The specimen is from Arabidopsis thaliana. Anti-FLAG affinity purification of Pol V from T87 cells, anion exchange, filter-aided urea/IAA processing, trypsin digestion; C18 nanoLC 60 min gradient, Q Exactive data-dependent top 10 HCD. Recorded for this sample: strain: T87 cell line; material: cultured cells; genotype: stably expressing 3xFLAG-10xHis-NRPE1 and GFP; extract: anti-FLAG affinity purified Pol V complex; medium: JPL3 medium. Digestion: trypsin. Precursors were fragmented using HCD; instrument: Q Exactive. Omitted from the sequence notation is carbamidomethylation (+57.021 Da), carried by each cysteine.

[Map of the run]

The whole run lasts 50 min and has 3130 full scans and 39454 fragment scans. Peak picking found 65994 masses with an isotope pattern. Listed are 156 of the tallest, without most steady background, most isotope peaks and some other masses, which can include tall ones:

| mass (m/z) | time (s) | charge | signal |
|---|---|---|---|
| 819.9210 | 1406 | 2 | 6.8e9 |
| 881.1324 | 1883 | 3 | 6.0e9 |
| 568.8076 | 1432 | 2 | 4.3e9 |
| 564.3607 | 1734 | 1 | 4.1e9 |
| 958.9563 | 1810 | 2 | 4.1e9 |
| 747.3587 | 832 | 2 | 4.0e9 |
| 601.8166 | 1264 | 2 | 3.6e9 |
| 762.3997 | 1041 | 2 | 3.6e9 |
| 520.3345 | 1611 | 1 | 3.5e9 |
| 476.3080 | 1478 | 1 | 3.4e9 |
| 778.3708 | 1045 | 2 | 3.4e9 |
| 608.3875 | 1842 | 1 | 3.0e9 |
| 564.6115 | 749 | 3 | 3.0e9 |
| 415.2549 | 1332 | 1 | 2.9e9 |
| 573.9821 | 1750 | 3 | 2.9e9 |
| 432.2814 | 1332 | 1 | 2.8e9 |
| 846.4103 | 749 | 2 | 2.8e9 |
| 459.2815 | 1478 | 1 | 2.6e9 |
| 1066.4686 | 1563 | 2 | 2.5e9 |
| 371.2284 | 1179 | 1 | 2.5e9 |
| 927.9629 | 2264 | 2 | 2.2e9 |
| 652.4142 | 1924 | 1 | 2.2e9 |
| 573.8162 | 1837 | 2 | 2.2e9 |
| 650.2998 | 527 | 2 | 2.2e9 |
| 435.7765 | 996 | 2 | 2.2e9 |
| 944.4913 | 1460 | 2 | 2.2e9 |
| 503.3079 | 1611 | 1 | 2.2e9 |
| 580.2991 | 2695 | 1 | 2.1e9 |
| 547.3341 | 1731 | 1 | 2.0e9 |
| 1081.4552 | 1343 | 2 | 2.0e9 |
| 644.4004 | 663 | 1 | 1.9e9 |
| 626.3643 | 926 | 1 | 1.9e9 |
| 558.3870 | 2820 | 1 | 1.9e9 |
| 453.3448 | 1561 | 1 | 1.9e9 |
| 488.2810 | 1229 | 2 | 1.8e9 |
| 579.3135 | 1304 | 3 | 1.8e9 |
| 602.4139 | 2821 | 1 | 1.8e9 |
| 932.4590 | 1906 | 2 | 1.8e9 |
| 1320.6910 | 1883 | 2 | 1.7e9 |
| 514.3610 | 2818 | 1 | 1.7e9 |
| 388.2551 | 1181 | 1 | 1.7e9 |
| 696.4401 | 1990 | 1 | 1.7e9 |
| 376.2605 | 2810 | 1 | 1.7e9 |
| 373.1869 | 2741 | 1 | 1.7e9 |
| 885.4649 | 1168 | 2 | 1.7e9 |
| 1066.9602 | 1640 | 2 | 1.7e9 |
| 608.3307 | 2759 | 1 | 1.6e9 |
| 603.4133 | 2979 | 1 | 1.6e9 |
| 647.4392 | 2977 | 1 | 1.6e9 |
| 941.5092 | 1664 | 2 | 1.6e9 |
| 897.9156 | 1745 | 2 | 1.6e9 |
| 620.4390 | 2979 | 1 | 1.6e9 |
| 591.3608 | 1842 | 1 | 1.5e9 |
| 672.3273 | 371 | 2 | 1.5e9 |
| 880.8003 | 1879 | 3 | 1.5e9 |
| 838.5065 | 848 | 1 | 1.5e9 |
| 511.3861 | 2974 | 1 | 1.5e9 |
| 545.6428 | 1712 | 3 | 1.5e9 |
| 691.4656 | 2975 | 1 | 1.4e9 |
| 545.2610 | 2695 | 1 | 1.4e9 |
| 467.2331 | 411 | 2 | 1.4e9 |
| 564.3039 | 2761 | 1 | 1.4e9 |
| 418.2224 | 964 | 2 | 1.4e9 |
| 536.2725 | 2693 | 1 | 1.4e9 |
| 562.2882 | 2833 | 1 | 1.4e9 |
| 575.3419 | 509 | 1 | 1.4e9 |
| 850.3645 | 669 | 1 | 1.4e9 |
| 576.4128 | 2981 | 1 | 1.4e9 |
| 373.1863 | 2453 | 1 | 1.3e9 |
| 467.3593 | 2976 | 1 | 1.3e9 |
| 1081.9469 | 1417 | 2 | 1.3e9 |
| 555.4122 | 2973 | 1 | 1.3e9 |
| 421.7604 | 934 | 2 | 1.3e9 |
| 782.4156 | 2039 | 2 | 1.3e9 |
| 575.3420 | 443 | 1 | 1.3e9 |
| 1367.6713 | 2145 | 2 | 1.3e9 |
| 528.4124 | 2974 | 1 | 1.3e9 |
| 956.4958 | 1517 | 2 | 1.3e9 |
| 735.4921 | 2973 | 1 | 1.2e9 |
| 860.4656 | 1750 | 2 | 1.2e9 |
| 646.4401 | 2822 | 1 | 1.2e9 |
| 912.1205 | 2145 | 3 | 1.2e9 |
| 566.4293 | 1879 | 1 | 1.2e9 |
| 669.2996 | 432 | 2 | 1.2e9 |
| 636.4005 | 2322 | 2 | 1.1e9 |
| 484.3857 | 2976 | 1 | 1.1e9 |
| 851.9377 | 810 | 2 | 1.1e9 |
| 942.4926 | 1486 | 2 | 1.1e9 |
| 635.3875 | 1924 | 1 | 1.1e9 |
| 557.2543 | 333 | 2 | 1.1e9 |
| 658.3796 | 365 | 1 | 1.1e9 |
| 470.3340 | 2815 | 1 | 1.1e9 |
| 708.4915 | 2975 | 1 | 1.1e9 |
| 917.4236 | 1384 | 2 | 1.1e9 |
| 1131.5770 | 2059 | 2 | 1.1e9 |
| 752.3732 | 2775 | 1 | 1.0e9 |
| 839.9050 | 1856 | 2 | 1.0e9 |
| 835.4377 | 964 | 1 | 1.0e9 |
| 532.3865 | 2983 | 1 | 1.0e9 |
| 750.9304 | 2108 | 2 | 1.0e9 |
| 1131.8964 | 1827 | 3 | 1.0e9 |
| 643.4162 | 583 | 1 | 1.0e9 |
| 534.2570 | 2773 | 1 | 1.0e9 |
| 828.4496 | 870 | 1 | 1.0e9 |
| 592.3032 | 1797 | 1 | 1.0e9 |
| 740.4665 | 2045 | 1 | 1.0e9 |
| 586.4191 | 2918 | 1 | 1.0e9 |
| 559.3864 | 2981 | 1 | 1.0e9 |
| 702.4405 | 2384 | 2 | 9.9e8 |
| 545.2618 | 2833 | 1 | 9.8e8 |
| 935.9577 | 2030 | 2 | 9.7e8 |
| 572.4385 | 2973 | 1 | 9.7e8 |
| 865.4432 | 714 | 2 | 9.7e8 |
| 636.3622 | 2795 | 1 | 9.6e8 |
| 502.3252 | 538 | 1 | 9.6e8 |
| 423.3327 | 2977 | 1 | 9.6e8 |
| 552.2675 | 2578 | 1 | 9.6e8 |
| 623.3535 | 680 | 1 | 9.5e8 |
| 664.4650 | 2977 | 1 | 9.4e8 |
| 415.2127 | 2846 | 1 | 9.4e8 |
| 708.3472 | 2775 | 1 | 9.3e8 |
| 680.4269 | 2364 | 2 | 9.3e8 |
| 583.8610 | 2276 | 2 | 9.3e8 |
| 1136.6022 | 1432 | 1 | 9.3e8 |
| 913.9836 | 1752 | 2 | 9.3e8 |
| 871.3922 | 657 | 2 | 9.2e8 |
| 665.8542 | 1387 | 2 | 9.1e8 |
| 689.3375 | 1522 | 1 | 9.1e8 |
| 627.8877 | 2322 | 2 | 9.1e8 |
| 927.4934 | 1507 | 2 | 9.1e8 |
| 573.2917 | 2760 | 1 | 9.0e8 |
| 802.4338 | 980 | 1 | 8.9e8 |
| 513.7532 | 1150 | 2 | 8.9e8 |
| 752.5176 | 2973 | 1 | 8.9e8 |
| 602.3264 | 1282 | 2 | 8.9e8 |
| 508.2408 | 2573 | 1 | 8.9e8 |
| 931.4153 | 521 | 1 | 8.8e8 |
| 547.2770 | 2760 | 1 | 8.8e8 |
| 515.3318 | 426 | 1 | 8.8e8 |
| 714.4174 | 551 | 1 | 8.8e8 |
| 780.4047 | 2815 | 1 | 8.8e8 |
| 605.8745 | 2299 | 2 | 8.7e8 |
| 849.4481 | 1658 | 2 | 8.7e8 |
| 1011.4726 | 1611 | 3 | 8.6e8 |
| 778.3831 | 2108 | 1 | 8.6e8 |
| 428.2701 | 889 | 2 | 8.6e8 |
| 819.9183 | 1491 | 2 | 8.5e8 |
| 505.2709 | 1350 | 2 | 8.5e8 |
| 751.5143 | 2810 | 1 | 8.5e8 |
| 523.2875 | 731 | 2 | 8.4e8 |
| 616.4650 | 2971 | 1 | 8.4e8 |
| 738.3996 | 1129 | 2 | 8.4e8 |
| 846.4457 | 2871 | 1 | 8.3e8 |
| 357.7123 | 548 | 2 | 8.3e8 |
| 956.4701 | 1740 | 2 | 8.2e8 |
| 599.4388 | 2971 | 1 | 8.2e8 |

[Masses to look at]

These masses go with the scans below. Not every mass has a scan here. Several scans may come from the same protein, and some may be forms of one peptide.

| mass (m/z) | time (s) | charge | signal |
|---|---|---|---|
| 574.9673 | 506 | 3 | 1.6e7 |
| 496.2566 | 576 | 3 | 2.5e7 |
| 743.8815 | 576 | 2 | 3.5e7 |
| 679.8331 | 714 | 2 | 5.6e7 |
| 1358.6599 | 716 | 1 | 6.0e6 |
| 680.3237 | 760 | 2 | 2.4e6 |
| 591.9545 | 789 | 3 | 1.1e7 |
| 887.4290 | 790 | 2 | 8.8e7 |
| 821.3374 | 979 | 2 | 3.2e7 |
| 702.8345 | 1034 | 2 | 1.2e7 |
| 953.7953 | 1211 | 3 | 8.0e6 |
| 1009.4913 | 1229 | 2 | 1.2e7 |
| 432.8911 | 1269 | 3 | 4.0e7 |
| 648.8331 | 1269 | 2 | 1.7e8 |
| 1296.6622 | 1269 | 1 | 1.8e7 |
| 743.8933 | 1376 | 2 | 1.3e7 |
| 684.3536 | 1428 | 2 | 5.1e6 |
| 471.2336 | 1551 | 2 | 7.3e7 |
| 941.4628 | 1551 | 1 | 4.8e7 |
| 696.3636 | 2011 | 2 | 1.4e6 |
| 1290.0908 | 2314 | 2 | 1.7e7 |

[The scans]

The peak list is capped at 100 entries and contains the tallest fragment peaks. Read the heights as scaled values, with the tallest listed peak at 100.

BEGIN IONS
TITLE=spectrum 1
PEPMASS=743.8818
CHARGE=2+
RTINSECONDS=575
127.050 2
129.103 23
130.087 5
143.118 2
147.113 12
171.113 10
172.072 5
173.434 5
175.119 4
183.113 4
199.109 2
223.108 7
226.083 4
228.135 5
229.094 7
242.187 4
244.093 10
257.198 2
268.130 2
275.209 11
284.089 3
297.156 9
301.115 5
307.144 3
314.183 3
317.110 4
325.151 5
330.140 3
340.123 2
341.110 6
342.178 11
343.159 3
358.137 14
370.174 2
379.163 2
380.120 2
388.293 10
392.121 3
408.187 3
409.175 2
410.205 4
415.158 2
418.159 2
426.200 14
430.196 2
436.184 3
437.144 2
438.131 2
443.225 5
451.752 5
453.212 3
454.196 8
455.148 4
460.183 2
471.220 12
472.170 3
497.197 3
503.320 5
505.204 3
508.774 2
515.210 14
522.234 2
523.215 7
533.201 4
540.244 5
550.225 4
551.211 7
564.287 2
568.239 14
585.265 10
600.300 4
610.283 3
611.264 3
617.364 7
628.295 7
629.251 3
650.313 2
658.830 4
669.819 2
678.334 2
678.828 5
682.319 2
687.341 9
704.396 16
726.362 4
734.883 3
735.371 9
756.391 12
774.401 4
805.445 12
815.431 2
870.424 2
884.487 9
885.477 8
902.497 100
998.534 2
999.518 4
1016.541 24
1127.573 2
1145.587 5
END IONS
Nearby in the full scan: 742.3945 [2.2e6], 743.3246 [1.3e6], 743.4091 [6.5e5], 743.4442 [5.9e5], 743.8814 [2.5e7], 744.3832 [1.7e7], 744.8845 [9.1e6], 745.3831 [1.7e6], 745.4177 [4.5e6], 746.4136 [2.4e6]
First choice: LGGNENPTSNDLKK
Posterior probability: 99%
Alternatives: none found
Peak labels: 147.113 y_1; 275.209 y_2; 388.293 y_3; 503.320 y_4; 617.364 y_5; 704.396 y_6; 805.445 y_7; 902.497 y_8; 451.752 y_8^2; 1016.541 y_9; 508.774 y_9^2; 1145.587 y_10; 658.830 y_12^2; 687.341 y_13^2; 171.113 b_2; 228.135 b_3; 342.178 b_4; 471.220 b_5; 585.265 b_6; 682.319 b_7; 129.103 y_1-H2O; 130.087 y_1-NH3; 257.198 y_2-H2O; 884.487 y_8-H2O; 885.477 y_8-NH3; 998.534 y_9-H2O; 999.518 y_9-NH3; 1127.573 y_10-H2O; 564.287 y_10-H2O^2; 650.313 y_12-NH3^2; 678.334 y_13-H2O^2; 678.828 y_13-NH3^2; 325.151 b_4-NH3; 453.212 b_5-H2O; 454.196 b_5-NH3; 568.239 b_6-NH3; 143.118 a_2; 314.183 a_4; 443.225 a_5; 734.883 parent-H2O^2; 735.371 parent-NH3^2; 172.072 internal GN; 199.109 internal PT; 226.083 internal NE-H2O; 229.094 internal GGN; 242.187 internal LK; 244.093 internal NE; 301.115 internal GNE; 317.110 internal SND; 358.137 internal NEN; 415.158 internal GNEN; 418.159 internal TSND; 430.196 internal SNDL; 515.210 internal PTSND; 628.295 internal PTSNDL

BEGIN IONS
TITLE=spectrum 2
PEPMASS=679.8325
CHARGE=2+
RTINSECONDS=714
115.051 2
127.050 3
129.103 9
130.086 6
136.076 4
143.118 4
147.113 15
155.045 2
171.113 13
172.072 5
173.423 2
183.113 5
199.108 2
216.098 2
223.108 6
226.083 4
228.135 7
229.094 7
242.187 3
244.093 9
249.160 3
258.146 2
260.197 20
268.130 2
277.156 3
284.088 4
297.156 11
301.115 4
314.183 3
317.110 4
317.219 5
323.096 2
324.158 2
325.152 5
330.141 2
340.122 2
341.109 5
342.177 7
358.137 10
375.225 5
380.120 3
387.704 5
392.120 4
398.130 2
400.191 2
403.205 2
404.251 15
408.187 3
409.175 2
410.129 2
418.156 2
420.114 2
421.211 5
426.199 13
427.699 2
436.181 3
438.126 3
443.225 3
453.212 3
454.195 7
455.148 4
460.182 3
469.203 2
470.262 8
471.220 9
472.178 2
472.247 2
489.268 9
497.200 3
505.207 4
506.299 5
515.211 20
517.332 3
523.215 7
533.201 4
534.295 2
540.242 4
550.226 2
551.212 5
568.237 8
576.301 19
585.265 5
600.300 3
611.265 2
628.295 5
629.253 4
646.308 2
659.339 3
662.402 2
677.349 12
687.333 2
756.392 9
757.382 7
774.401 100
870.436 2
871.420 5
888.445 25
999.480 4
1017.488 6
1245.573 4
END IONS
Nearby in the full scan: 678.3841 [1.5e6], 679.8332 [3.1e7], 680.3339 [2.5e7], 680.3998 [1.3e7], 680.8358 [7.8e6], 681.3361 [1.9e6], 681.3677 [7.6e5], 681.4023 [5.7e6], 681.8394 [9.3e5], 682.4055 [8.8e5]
Relative to scan 1, this peptide measures about 128.10 Da lighter. The peaks in common include scan 1's b_2, b_3, b_4, b_5, b_6 and y_1. Shifted by that mass: that scan's y_3 to 260.197 (y_2 here), y_4 to 375.225 (y_3 here), y_5 to 489.268 (y_4 here), y_6 to 576.301 (y_5 here), y_7 to 677.349 (y_6 here).
First choice: LGGNENPTSNDLK
Posterior probability: 99%
Alternatives: none found
Peak labels: 147.113 y_1; 260.197 y_2; 375.225 y_3; 489.268 y_4; 576.301 y_5; 677.349 y_6; 774.401 y_7; 387.704 y_7^2; 888.445 y_8; 1017.488 y_9; 1245.573 y_12; 171.113 b_2; 228.135 b_3; 342.177 b_4; 471.220 b_5; 585.265 b_6; 129.103 y_1-H2O; 130.086 y_1-NH3; 242.187 y_2-H2O; 659.339 y_6-H2O; 756.392 y_7-H2O; 757.382 y_7-NH3; 870.436 y_8-H2O; 871.420 y_8-NH3; 999.480 y_9-H2O; 325.152 b_4-NH3; 453.212 b_5-H2O; 454.195 b_5-NH3; 568.237 b_6-NH3; 143.118 a_2; 314.183 a_4; 443.225 a_5; 115.051 internal GG; 172.072 internal GN; 199.108 internal PT; 216.098 internal NE-CO; 226.083 internal NE-H2O; 229.094 internal GGN; 244.093 internal NE; 301.115 internal GNE; 317.110 internal SND; 358.137 internal NEN; 418.156 internal TSND; 515.211 internal PTSND; 628.295 internal PTSNDL

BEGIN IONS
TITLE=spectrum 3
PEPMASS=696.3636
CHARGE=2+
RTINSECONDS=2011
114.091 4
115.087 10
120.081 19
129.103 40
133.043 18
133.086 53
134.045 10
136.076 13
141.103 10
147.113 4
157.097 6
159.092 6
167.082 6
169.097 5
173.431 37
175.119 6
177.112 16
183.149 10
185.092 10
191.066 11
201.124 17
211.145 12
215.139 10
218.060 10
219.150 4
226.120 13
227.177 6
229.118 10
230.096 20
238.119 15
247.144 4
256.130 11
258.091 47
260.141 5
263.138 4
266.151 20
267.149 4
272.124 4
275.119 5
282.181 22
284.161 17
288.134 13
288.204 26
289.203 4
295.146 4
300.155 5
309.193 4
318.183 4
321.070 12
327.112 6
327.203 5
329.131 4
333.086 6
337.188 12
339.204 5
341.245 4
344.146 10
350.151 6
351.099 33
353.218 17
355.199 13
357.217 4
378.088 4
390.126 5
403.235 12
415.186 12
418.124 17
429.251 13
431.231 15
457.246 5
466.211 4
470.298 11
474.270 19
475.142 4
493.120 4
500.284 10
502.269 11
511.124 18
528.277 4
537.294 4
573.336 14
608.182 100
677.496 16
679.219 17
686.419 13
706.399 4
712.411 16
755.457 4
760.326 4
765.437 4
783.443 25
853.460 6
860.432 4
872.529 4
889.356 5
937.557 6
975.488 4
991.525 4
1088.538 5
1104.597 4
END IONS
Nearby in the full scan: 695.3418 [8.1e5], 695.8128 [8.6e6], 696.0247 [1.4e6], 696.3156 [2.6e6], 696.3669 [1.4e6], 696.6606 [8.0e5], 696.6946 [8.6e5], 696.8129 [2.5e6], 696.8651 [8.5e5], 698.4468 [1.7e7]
First choice: none found

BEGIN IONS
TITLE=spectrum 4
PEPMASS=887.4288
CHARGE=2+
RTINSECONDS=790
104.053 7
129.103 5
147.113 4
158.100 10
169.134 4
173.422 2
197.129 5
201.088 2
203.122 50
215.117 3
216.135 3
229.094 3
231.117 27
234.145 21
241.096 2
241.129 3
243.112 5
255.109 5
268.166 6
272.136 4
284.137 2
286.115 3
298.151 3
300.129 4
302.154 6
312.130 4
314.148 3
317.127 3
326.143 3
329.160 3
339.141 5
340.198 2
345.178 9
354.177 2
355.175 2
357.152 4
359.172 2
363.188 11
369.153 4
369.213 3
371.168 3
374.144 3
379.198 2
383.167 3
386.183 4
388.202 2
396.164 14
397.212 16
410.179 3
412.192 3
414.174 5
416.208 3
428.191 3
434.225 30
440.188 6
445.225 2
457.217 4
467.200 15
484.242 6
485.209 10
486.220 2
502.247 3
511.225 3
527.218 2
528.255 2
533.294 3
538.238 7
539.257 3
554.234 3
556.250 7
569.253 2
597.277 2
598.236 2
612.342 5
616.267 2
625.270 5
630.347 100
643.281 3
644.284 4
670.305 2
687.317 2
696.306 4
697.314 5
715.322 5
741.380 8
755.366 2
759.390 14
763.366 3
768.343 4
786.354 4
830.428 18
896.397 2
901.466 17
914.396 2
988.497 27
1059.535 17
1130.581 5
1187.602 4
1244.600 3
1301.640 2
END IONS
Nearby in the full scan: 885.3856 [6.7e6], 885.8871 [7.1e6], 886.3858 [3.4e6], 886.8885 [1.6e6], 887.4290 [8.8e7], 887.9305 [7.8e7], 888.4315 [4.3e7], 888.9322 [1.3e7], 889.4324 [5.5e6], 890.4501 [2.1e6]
First choice: MVAGGGGGGAASAAEPVAESK
Posterior probability: 99%
Alternatives: none found
Peak labels: 147.113 y_1; 234.145 y_2; 363.188 y_3; 434.225 y_4; 533.294 y_5; 630.347 y_6; 759.390 y_7; 830.428 y_8; 901.466 y_9; 988.497 y_10; 1059.535 y_11; 1130.581 y_12; 1187.602 y_13; 1301.640 y_15; 231.117 b_2; 302.154 b_3; 359.172 b_4; 644.284 b_9; 715.322 b_10; 786.354 b_11; 129.103 y_1-H2O; 216.135 y_2-H2O; 345.178 y_3-H2O; 612.342 y_6-H2O; 741.380 y_7-H2O; 763.366 y_19-H2O^2; 569.253 b_8-H2O; 697.314 b_10-H2O; 768.343 b_11-H2O; 203.122 a_2; 169.134 internal PV-CO; 197.129 internal PV; 201.088 internal AE; 229.094 internal GGGG; 268.166 internal PVA; 397.212 internal AEPV; 484.242 internal PVAES; 104.053 immonium M

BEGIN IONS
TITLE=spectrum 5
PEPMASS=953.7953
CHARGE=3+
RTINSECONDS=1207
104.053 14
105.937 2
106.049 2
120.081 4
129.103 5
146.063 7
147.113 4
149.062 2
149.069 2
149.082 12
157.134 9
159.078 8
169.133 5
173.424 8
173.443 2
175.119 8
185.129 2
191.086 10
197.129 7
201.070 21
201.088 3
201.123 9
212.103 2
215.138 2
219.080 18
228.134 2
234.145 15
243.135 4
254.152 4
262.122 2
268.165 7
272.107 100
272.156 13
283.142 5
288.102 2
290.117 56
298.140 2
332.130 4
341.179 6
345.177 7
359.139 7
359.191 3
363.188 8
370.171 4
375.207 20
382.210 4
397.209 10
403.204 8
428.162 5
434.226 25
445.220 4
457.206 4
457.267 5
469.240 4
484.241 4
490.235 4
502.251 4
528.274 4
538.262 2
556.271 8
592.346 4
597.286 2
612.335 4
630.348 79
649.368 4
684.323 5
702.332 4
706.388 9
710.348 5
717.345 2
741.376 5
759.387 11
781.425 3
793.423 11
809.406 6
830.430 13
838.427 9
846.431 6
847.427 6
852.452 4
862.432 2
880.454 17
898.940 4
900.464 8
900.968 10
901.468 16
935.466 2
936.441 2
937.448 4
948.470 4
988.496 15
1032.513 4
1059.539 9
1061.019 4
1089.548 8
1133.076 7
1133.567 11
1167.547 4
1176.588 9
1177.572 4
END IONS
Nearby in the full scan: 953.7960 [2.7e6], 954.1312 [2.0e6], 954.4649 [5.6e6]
First choice: MSALSSGGPAVAMVAGGGGGGGAASAAEPVAESK
Posterior probability: 90%
Alternatives: none found
Peak labels: 147.113 y_1; 234.145 y_2; 363.188 y_3; 434.226 y_4; 630.348 y_6; 759.387 y_7; 830.430 y_8; 901.468 y_9; 988.496 y_10; 1059.539 y_11; 219.080 b_2; 290.117 b_3; 403.204 b_4; 490.235 b_5; 129.103 y_1-H2O; 345.177 y_3-H2O; 612.335 y_6-H2O; 741.376 y_7-H2O; 201.070 b_2-H2O; 272.107 b_3-H2O; 191.086 a_2; 262.122 a_3; 375.207 a_4; 157.134 internal AL-CO; 159.078 internal SA; 169.133 internal PV-CO; 185.129 internal AL; 197.129 internal PV; 201.088 internal AE; 201.123 internal LS; 212.103 internal GGP; 228.134 internal VAG; 268.165 internal PAV; 283.142 internal GGPA; 298.140 internal AEP; 359.191 internal SALS; 397.209 internal AEPV; 484.241 internal PVAES; 104.053 immonium M

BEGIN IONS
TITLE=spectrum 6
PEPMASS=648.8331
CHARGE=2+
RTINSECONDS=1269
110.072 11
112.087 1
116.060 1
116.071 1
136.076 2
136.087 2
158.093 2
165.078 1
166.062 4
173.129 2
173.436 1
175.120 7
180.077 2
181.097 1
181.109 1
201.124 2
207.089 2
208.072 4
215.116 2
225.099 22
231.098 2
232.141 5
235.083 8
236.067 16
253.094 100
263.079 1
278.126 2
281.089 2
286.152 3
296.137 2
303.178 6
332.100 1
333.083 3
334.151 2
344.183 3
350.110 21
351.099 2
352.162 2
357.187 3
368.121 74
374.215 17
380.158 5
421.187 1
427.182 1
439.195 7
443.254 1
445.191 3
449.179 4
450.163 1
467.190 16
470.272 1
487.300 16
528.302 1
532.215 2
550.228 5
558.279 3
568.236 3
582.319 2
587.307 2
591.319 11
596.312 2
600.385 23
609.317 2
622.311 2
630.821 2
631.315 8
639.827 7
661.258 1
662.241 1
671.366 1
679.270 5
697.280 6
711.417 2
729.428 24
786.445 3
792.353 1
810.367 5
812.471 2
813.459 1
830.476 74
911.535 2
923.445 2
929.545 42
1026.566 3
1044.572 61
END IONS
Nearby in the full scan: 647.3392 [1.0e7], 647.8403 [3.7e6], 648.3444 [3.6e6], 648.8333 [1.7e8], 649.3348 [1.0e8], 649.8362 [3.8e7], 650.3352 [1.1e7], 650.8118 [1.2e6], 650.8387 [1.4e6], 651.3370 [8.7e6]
First choice: DHDVTELIAAGR
Posterior probability: 99%
Alternatives: none found
Peak labels: 175.120 y_1; 232.141 y_2; 303.178 y_3; 374.215 y_4; 487.300 y_5; 600.385 y_6; 729.428 y_7; 830.476 y_8; 929.545 y_9; 1044.572 y_10; 591.319 y_11^2; 253.094 b_2; 368.121 b_3; 467.190 b_4; 568.236 b_5; 697.280 b_6; 810.367 b_7; 923.445 b_8; 158.093 y_1-NH3; 215.116 y_2-NH3; 286.152 y_3-NH3; 357.187 y_4-NH3; 470.272 y_5-NH3; 711.417 y_7-H2O; 812.471 y_8-H2O; 911.535 y_9-H2O; 1026.566 y_10-H2O; 582.319 y_11-H2O^2; 235.083 b_2-H2O; 350.110 b_3-H2O; 449.179 b_4-H2O; 550.228 b_5-H2O; 679.270 b_6-H2O; 792.353 b_7-H2O; 225.099 a_2; 439.195 a_4; 639.827 parent-H2O^2; 173.129 internal VT-CO; 201.124 internal VT; 231.098 internal TE; 344.183 internal TEL; 352.162 internal HDV; 443.254 internal VTEL; 445.191 internal DVTE; 110.072 immonium H; 112.087 immonium R-NH3

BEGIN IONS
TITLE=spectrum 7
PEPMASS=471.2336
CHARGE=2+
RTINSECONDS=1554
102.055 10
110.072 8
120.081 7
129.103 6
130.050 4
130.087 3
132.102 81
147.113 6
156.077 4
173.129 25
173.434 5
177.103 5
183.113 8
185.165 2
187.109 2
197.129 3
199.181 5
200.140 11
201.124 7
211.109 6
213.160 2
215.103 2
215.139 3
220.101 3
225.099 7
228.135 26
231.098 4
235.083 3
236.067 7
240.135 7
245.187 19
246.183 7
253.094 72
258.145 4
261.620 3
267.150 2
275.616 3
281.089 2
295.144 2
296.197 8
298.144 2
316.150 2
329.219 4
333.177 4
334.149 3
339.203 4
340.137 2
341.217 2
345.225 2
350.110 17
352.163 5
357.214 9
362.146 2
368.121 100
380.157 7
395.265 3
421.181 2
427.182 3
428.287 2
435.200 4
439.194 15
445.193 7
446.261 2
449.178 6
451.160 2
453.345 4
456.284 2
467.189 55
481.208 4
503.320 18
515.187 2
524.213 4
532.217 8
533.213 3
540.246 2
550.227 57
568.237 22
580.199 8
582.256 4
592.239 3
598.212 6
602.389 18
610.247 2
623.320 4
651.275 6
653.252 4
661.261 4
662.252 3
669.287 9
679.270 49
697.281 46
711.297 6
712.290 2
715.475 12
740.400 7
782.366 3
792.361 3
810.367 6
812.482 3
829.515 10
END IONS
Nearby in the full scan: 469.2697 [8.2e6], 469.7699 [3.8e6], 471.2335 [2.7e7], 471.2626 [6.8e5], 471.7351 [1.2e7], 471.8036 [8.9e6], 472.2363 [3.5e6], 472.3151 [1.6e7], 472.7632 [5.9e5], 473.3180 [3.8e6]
Against scan 6, this peptide measures about 355.20 Da lighter. Recurring here: scan 6's b_2, b_3, b_4, b_5, b_6 and b_7. Moved by the same mass: that scan's y_5 to 132.102 (y_1 here), y_6 to 245.187 (y_2 here).
First choice: DHDVTELI
Posterior probability: 99%
Alternatives: none found
Peak labels: 132.102 y_1; 245.187 y_2; 253.094 b_2; 368.121 b_3; 467.189 b_4; 568.237 b_5; 697.281 b_6; 810.367 b_7; 235.083 b_2-H2O; 350.110 b_3-H2O; 449.178 b_4-H2O; 550.227 b_5-H2O; 275.616 b_5-H2O^2; 679.270 b_6-H2O; 340.137 b_6-H2O^2; 792.361 b_7-H2O; 225.099 a_2; 439.194 a_4; 540.246 a_5; 669.287 a_6; 782.366 a_7; 173.129 internal VT-CO; 183.113 internal VT-H2O; 187.109 internal DV-CO; 201.124 internal VT; 215.103 internal DV; 231.098 internal TE; 316.150 internal DVT; 352.163 internal HDV; 445.193 internal DVTE; 102.055 immonium E; 110.072 immonium H

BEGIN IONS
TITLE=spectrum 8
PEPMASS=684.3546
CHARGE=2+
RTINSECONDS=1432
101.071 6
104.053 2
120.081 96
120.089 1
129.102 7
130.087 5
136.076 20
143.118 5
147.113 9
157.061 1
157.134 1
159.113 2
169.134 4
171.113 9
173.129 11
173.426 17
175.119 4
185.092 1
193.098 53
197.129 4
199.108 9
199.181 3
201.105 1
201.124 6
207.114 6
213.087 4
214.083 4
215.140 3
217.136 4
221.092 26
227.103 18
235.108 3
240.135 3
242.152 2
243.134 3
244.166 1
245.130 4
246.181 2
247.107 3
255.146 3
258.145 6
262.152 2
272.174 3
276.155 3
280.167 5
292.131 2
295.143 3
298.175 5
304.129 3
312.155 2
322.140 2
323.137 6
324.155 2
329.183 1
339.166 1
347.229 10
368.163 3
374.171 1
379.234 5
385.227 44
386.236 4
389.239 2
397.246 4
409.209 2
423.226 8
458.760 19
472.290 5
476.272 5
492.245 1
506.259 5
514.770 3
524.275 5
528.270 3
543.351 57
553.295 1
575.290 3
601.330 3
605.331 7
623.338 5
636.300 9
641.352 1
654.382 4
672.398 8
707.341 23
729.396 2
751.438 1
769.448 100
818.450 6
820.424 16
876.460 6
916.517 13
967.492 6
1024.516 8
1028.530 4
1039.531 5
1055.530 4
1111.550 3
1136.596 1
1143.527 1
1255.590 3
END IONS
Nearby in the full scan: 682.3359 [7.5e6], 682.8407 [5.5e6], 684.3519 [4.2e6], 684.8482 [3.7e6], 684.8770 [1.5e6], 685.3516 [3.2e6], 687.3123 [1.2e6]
First choice: SLQYFQEPISR
Posterior probability: 80%
Alternatives: none found
Peak labels: 175.119 y_1; 262.152 y_2; 472.290 y_4; 601.330 y_5; 729.396 y_6; 876.460 y_7; 1039.531 y_8; 201.124 b_2; 329.183 b_3; 492.245 b_4; 575.290 y_9-H2O^2; 312.155 b_3-NH3; 173.129 a_2; 101.071 immonium Q; 120.081 immonium F; 136.076 immonium Y

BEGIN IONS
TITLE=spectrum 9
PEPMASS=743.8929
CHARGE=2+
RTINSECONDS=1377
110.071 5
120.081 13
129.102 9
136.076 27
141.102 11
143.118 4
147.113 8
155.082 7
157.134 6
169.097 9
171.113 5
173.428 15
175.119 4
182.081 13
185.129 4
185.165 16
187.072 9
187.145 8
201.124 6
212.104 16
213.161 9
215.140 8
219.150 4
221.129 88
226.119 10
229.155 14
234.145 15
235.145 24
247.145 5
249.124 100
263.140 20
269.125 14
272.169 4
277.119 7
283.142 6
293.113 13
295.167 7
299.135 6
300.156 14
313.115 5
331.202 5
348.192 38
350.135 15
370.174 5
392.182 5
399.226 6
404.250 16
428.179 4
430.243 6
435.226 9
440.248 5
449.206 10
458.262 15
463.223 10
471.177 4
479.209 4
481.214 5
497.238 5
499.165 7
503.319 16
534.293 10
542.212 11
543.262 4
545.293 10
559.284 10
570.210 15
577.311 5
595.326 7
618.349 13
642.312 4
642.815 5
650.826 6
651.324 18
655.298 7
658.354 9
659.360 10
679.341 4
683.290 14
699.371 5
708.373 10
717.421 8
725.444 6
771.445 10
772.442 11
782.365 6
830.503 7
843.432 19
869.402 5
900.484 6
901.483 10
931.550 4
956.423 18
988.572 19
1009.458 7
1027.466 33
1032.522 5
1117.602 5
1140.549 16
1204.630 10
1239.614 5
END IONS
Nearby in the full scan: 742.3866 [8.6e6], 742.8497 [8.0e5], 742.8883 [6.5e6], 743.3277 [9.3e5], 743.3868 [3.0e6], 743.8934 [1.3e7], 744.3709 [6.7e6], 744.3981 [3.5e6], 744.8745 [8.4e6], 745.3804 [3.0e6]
First choice: APNSEGTLVDVGLSK
Posterior probability: 99%
Alternatives: none found
Peak labels: 147.113 y_1; 234.145 y_2; 404.250 y_4; 503.319 y_5; 618.349 y_6; 717.421 y_7; 830.503 y_8; 931.550 y_9; 988.572 y_10; 1117.602 y_11; 1204.630 y_12; 708.373 y_14^2; 169.097 b_2; 283.142 b_3; 370.174 b_4; 1140.549 b_12; 129.102 y_1-H2O; 699.371 y_14-H2O^2; 141.102 a_2

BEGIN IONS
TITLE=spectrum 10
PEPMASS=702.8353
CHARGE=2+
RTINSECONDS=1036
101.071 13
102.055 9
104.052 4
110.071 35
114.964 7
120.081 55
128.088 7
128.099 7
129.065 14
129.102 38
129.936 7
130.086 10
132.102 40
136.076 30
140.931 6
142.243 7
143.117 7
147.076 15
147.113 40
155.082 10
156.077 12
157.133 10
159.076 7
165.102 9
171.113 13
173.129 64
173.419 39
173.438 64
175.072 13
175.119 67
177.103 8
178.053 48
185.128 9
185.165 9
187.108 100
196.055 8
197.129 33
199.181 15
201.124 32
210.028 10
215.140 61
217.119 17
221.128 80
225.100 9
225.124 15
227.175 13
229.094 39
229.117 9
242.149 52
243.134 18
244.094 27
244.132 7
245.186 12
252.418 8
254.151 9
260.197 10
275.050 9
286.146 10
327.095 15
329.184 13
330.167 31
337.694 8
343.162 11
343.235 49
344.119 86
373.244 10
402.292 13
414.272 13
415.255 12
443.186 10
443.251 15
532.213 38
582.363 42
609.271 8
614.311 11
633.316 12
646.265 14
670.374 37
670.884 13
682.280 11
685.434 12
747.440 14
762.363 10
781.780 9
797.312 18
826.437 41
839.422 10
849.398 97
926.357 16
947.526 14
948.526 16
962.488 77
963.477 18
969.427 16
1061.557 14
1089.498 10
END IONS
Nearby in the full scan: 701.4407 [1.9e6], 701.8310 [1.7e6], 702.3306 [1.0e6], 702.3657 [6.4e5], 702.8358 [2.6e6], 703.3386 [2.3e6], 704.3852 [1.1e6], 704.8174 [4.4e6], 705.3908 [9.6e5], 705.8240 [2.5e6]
First choice: NNDVISEEVTER
Posterior probability: 99%
Alternatives: none found
Peak labels: 175.119 y_1; 633.316 y_5; 762.363 y_6; 849.398 y_7; 962.488 y_8; 1061.557 y_9; 229.094 b_2; 344.119 b_3; 443.186 b_4; 286.146 y_2-H2O; 327.095 b_3-NH3; 102.055 immonium E

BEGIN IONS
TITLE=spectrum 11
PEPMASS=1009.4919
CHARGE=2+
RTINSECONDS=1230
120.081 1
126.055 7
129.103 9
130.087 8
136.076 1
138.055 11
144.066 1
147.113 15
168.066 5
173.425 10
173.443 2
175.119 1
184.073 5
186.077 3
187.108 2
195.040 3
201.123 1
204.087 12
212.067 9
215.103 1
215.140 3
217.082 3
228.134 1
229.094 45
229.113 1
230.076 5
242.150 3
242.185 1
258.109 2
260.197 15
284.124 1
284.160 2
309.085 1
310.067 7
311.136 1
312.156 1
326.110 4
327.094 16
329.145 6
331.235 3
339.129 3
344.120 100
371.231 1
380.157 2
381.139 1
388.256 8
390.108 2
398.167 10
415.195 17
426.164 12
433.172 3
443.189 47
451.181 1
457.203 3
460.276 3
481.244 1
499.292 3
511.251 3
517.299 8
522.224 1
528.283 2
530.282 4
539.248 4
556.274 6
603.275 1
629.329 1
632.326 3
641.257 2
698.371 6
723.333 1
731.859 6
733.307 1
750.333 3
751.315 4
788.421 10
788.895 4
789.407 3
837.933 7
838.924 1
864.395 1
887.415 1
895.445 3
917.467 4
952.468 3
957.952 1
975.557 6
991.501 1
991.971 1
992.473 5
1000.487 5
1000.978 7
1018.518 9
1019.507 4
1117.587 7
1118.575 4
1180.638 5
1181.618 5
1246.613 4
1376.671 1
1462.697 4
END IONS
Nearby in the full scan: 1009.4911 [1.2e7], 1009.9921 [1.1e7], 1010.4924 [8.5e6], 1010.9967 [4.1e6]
Relative to scan 10, the neutral mass is about 613.31 Da heavier. Recurring here: scan 10's b_2, b_3 and b_4. Moved by the same mass: scan 10's y_1 to 788.421 (y_7 here), y_7 to 1462.697 (y_13 here).
First choice: NNDVISEEVTERDEGALK
Posterior probability: 99%
Alternatives: none found
Peak labels: 147.113 y_1; 260.197 y_2; 331.235 y_3; 388.256 y_4; 517.299 y_5; 632.326 y_6; 788.421 y_7; 917.467 y_8; 1018.518 y_9; 1117.587 y_10; 1462.697 y_13; 731.859 y_13^2; 837.933 y_15^2; 895.445 y_16^2; 952.468 y_17^2; 229.094 b_2; 344.120 b_3; 443.189 b_4; 556.274 b_5; 129.103 y_1-H2O; 130.087 y_1-NH3; 242.185 y_2-H2O; 371.231 y_4-NH3; 499.292 y_5-H2O; 212.067 b_2-NH3; 326.110 b_3-H2O; 327.094 b_3-NH3; 426.164 b_4-NH3; 539.248 b_5-NH3; 415.195 a_4; 1000.487 parent-H2O^2; 1000.978 parent-NH3^2; 187.108 internal DV-CO; 201.123 internal IS; 215.103 internal DV; 217.082 internal SE; 230.076 internal ND; 242.150 internal GAL; 258.109 internal EGA; 329.145 internal NDV

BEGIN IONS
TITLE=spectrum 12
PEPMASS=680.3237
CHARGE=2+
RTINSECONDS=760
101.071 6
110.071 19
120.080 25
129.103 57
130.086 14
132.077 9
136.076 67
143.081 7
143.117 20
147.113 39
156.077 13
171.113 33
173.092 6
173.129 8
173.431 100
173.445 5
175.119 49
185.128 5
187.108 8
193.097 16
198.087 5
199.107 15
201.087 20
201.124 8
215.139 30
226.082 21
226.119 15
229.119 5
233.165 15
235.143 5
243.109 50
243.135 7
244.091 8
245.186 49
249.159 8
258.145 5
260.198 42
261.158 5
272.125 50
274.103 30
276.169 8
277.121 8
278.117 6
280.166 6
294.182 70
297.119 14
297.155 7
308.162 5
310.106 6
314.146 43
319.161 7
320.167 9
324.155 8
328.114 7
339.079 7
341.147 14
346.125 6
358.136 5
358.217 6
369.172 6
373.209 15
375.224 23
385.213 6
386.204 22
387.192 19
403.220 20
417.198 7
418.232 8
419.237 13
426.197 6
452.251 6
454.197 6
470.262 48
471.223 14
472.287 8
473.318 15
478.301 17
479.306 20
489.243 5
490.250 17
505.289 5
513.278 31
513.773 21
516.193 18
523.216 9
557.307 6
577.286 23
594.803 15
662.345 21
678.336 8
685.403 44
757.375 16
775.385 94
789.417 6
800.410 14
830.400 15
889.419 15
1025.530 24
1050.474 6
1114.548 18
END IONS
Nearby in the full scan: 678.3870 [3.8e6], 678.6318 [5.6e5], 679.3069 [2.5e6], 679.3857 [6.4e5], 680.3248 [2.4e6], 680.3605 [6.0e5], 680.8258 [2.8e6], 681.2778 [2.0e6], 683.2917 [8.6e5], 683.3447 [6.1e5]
Against scan 2, this peptide measures about 0.98 Da heavier. The peaks in common include that scan's b_2, b_5, y_1, y_2 and y_3. Shifted by that mass: that scan's y_4 to 490.250, y_5 to 577.286, y_6 to 678.336, y_7 to 775.385, y_8 to 889.419.
First choice: LGGNENPTSN[Deamidated]DLK
Posterior probability: 99%
Alternatives: none found
Peak labels: 147.113 y_1; 260.198 y_2; 375.224 y_3; 490.250 y_4; 577.286 y_5; 678.336 y_6; 775.385 y_7; 889.419 y_8; 171.113 b_2; 471.223 b_5; 129.103 y_1-H2O; 130.086 y_1-NH3; 757.375 y_7-H2O; 454.197 b_5-NH3; 143.117 a_2

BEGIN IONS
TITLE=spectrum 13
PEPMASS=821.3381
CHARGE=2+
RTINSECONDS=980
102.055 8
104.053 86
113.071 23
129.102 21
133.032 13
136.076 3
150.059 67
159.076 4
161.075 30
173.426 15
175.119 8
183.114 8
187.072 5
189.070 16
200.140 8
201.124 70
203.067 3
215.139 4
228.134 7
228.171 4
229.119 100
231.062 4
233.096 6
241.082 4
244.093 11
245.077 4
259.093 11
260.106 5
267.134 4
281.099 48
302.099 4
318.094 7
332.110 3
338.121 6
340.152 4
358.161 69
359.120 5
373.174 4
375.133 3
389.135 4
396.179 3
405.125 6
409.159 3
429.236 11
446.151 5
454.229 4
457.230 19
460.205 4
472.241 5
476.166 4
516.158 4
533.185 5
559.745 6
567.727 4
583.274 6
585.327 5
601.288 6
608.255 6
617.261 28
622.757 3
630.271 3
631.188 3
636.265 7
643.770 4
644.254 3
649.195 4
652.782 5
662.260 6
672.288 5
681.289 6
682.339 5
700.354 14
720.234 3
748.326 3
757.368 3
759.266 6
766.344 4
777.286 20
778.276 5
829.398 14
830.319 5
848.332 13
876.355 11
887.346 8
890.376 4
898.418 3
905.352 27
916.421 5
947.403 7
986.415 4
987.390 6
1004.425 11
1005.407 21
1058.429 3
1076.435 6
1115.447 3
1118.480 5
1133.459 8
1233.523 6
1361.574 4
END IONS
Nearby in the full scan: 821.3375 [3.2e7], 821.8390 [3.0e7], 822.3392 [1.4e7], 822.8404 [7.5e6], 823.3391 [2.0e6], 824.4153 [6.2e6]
First choice: VEEVKDESSDDAGMM
Posterior probability: 99%
Alternatives: none found
Peak labels: 150.059 y_1; 281.099 y_2; 338.121 y_3; 409.159 y_4; 229.119 b_2; 358.161 b_3; 457.230 b_4; 585.327 b_5; 700.354 b_6; 829.398 b_7; 916.421 b_8; 1118.480 b_10; 559.745 b_10^2; 1233.523 b_11; 617.261 b_11^2; 652.782 b_12^2; 1361.574 b_13; 681.289 b_13^2; 340.152 b_3-H2O; 682.339 b_6-H2O; 898.418 b_8-H2O; 608.255 b_11-H2O^2; 643.770 b_12-H2O^2; 672.288 b_13-H2O^2; 201.124 a_2; 429.236 a_4; 159.076 internal DA-CO; 161.075 internal GM-CO; 187.072 internal DA; 189.070 internal GM; 203.067 internal SD; 228.171 internal VK; 231.062 internal DD; 241.082 internal EE-H2O; 244.093 internal DAG; 245.077 internal DE; 259.093 internal EE; 260.106 internal AGM; 302.099 internal DDA; 318.094 internal SDD; 332.110 internal DES; 359.120 internal DDAG; 373.174 internal KDE; 375.133 internal DAGM; 405.125 internal SSDD; 460.205 internal KDES; 472.241 internal EVKD; 102.055 immonium E; 104.053 immonium M

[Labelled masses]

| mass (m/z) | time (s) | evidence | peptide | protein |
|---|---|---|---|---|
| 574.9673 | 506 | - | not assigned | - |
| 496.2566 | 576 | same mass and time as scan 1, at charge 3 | LGGNENPTSNDLKK | RPP2C |
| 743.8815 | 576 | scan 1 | LGGNENPTSNDLKK | RPP2C |
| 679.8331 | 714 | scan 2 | LGGNENPTSNDLK | RPP2C |
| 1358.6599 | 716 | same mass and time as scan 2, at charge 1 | LGGNENPTSNDLK | RPP2C |
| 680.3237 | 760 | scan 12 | LGGNENPTSN[Deamidated]DLK | RPP2C |
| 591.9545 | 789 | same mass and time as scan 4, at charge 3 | MVAGGGGGGAASAAEPVAESK | RPP2C |
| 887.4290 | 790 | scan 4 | MVAGGGGGGAASAAEPVAESK | RPP2C |
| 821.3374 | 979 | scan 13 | VEEVKDESSDDAGMM | RPP2C |
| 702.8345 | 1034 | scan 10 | NNDVISEEVTER | NAP1;1 |
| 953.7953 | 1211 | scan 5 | MSALSSGGPAVAMVAGGGGGGGAASAAEPVAESK | a variant or close relative of RPP2C |
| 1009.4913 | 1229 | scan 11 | NNDVISEEVTERDEGALK | NAP1;1 |
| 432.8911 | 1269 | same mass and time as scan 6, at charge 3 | DHDVTELIAAGR | RPP2C |
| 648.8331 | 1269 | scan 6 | DHDVTELIAAGR | RPP2C |
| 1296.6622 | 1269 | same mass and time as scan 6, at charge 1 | DHDVTELIAAGR | RPP2C |
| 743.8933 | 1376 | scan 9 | APNSEGTLVDVGLSK | hypothetical protein (A0A7G2FF39) |
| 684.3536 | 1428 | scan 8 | SLQYFQEPISR (uncertain) | hypothetical protein (A0A7G2FF39), if the peptide is right |
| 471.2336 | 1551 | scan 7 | DHDVTELI | RPP2C |
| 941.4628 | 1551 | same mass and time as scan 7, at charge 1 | DHDVTELI | RPP2C |
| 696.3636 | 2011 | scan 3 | not assigned | - |
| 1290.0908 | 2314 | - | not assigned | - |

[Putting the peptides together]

- Scans 1, 2, 4, 5, 6, 7, 12 and 13: 7 peptides of Large ribosomal subunit protein P2x (RPP2C, Q9LH85) or of its close relatives.
- Scans 10 and 11: 2 peptides of Nucleosome assembly protein 1;1 (NAP1;1, Q9SZI2). These scans cover residues 137-154 of its 372 residues.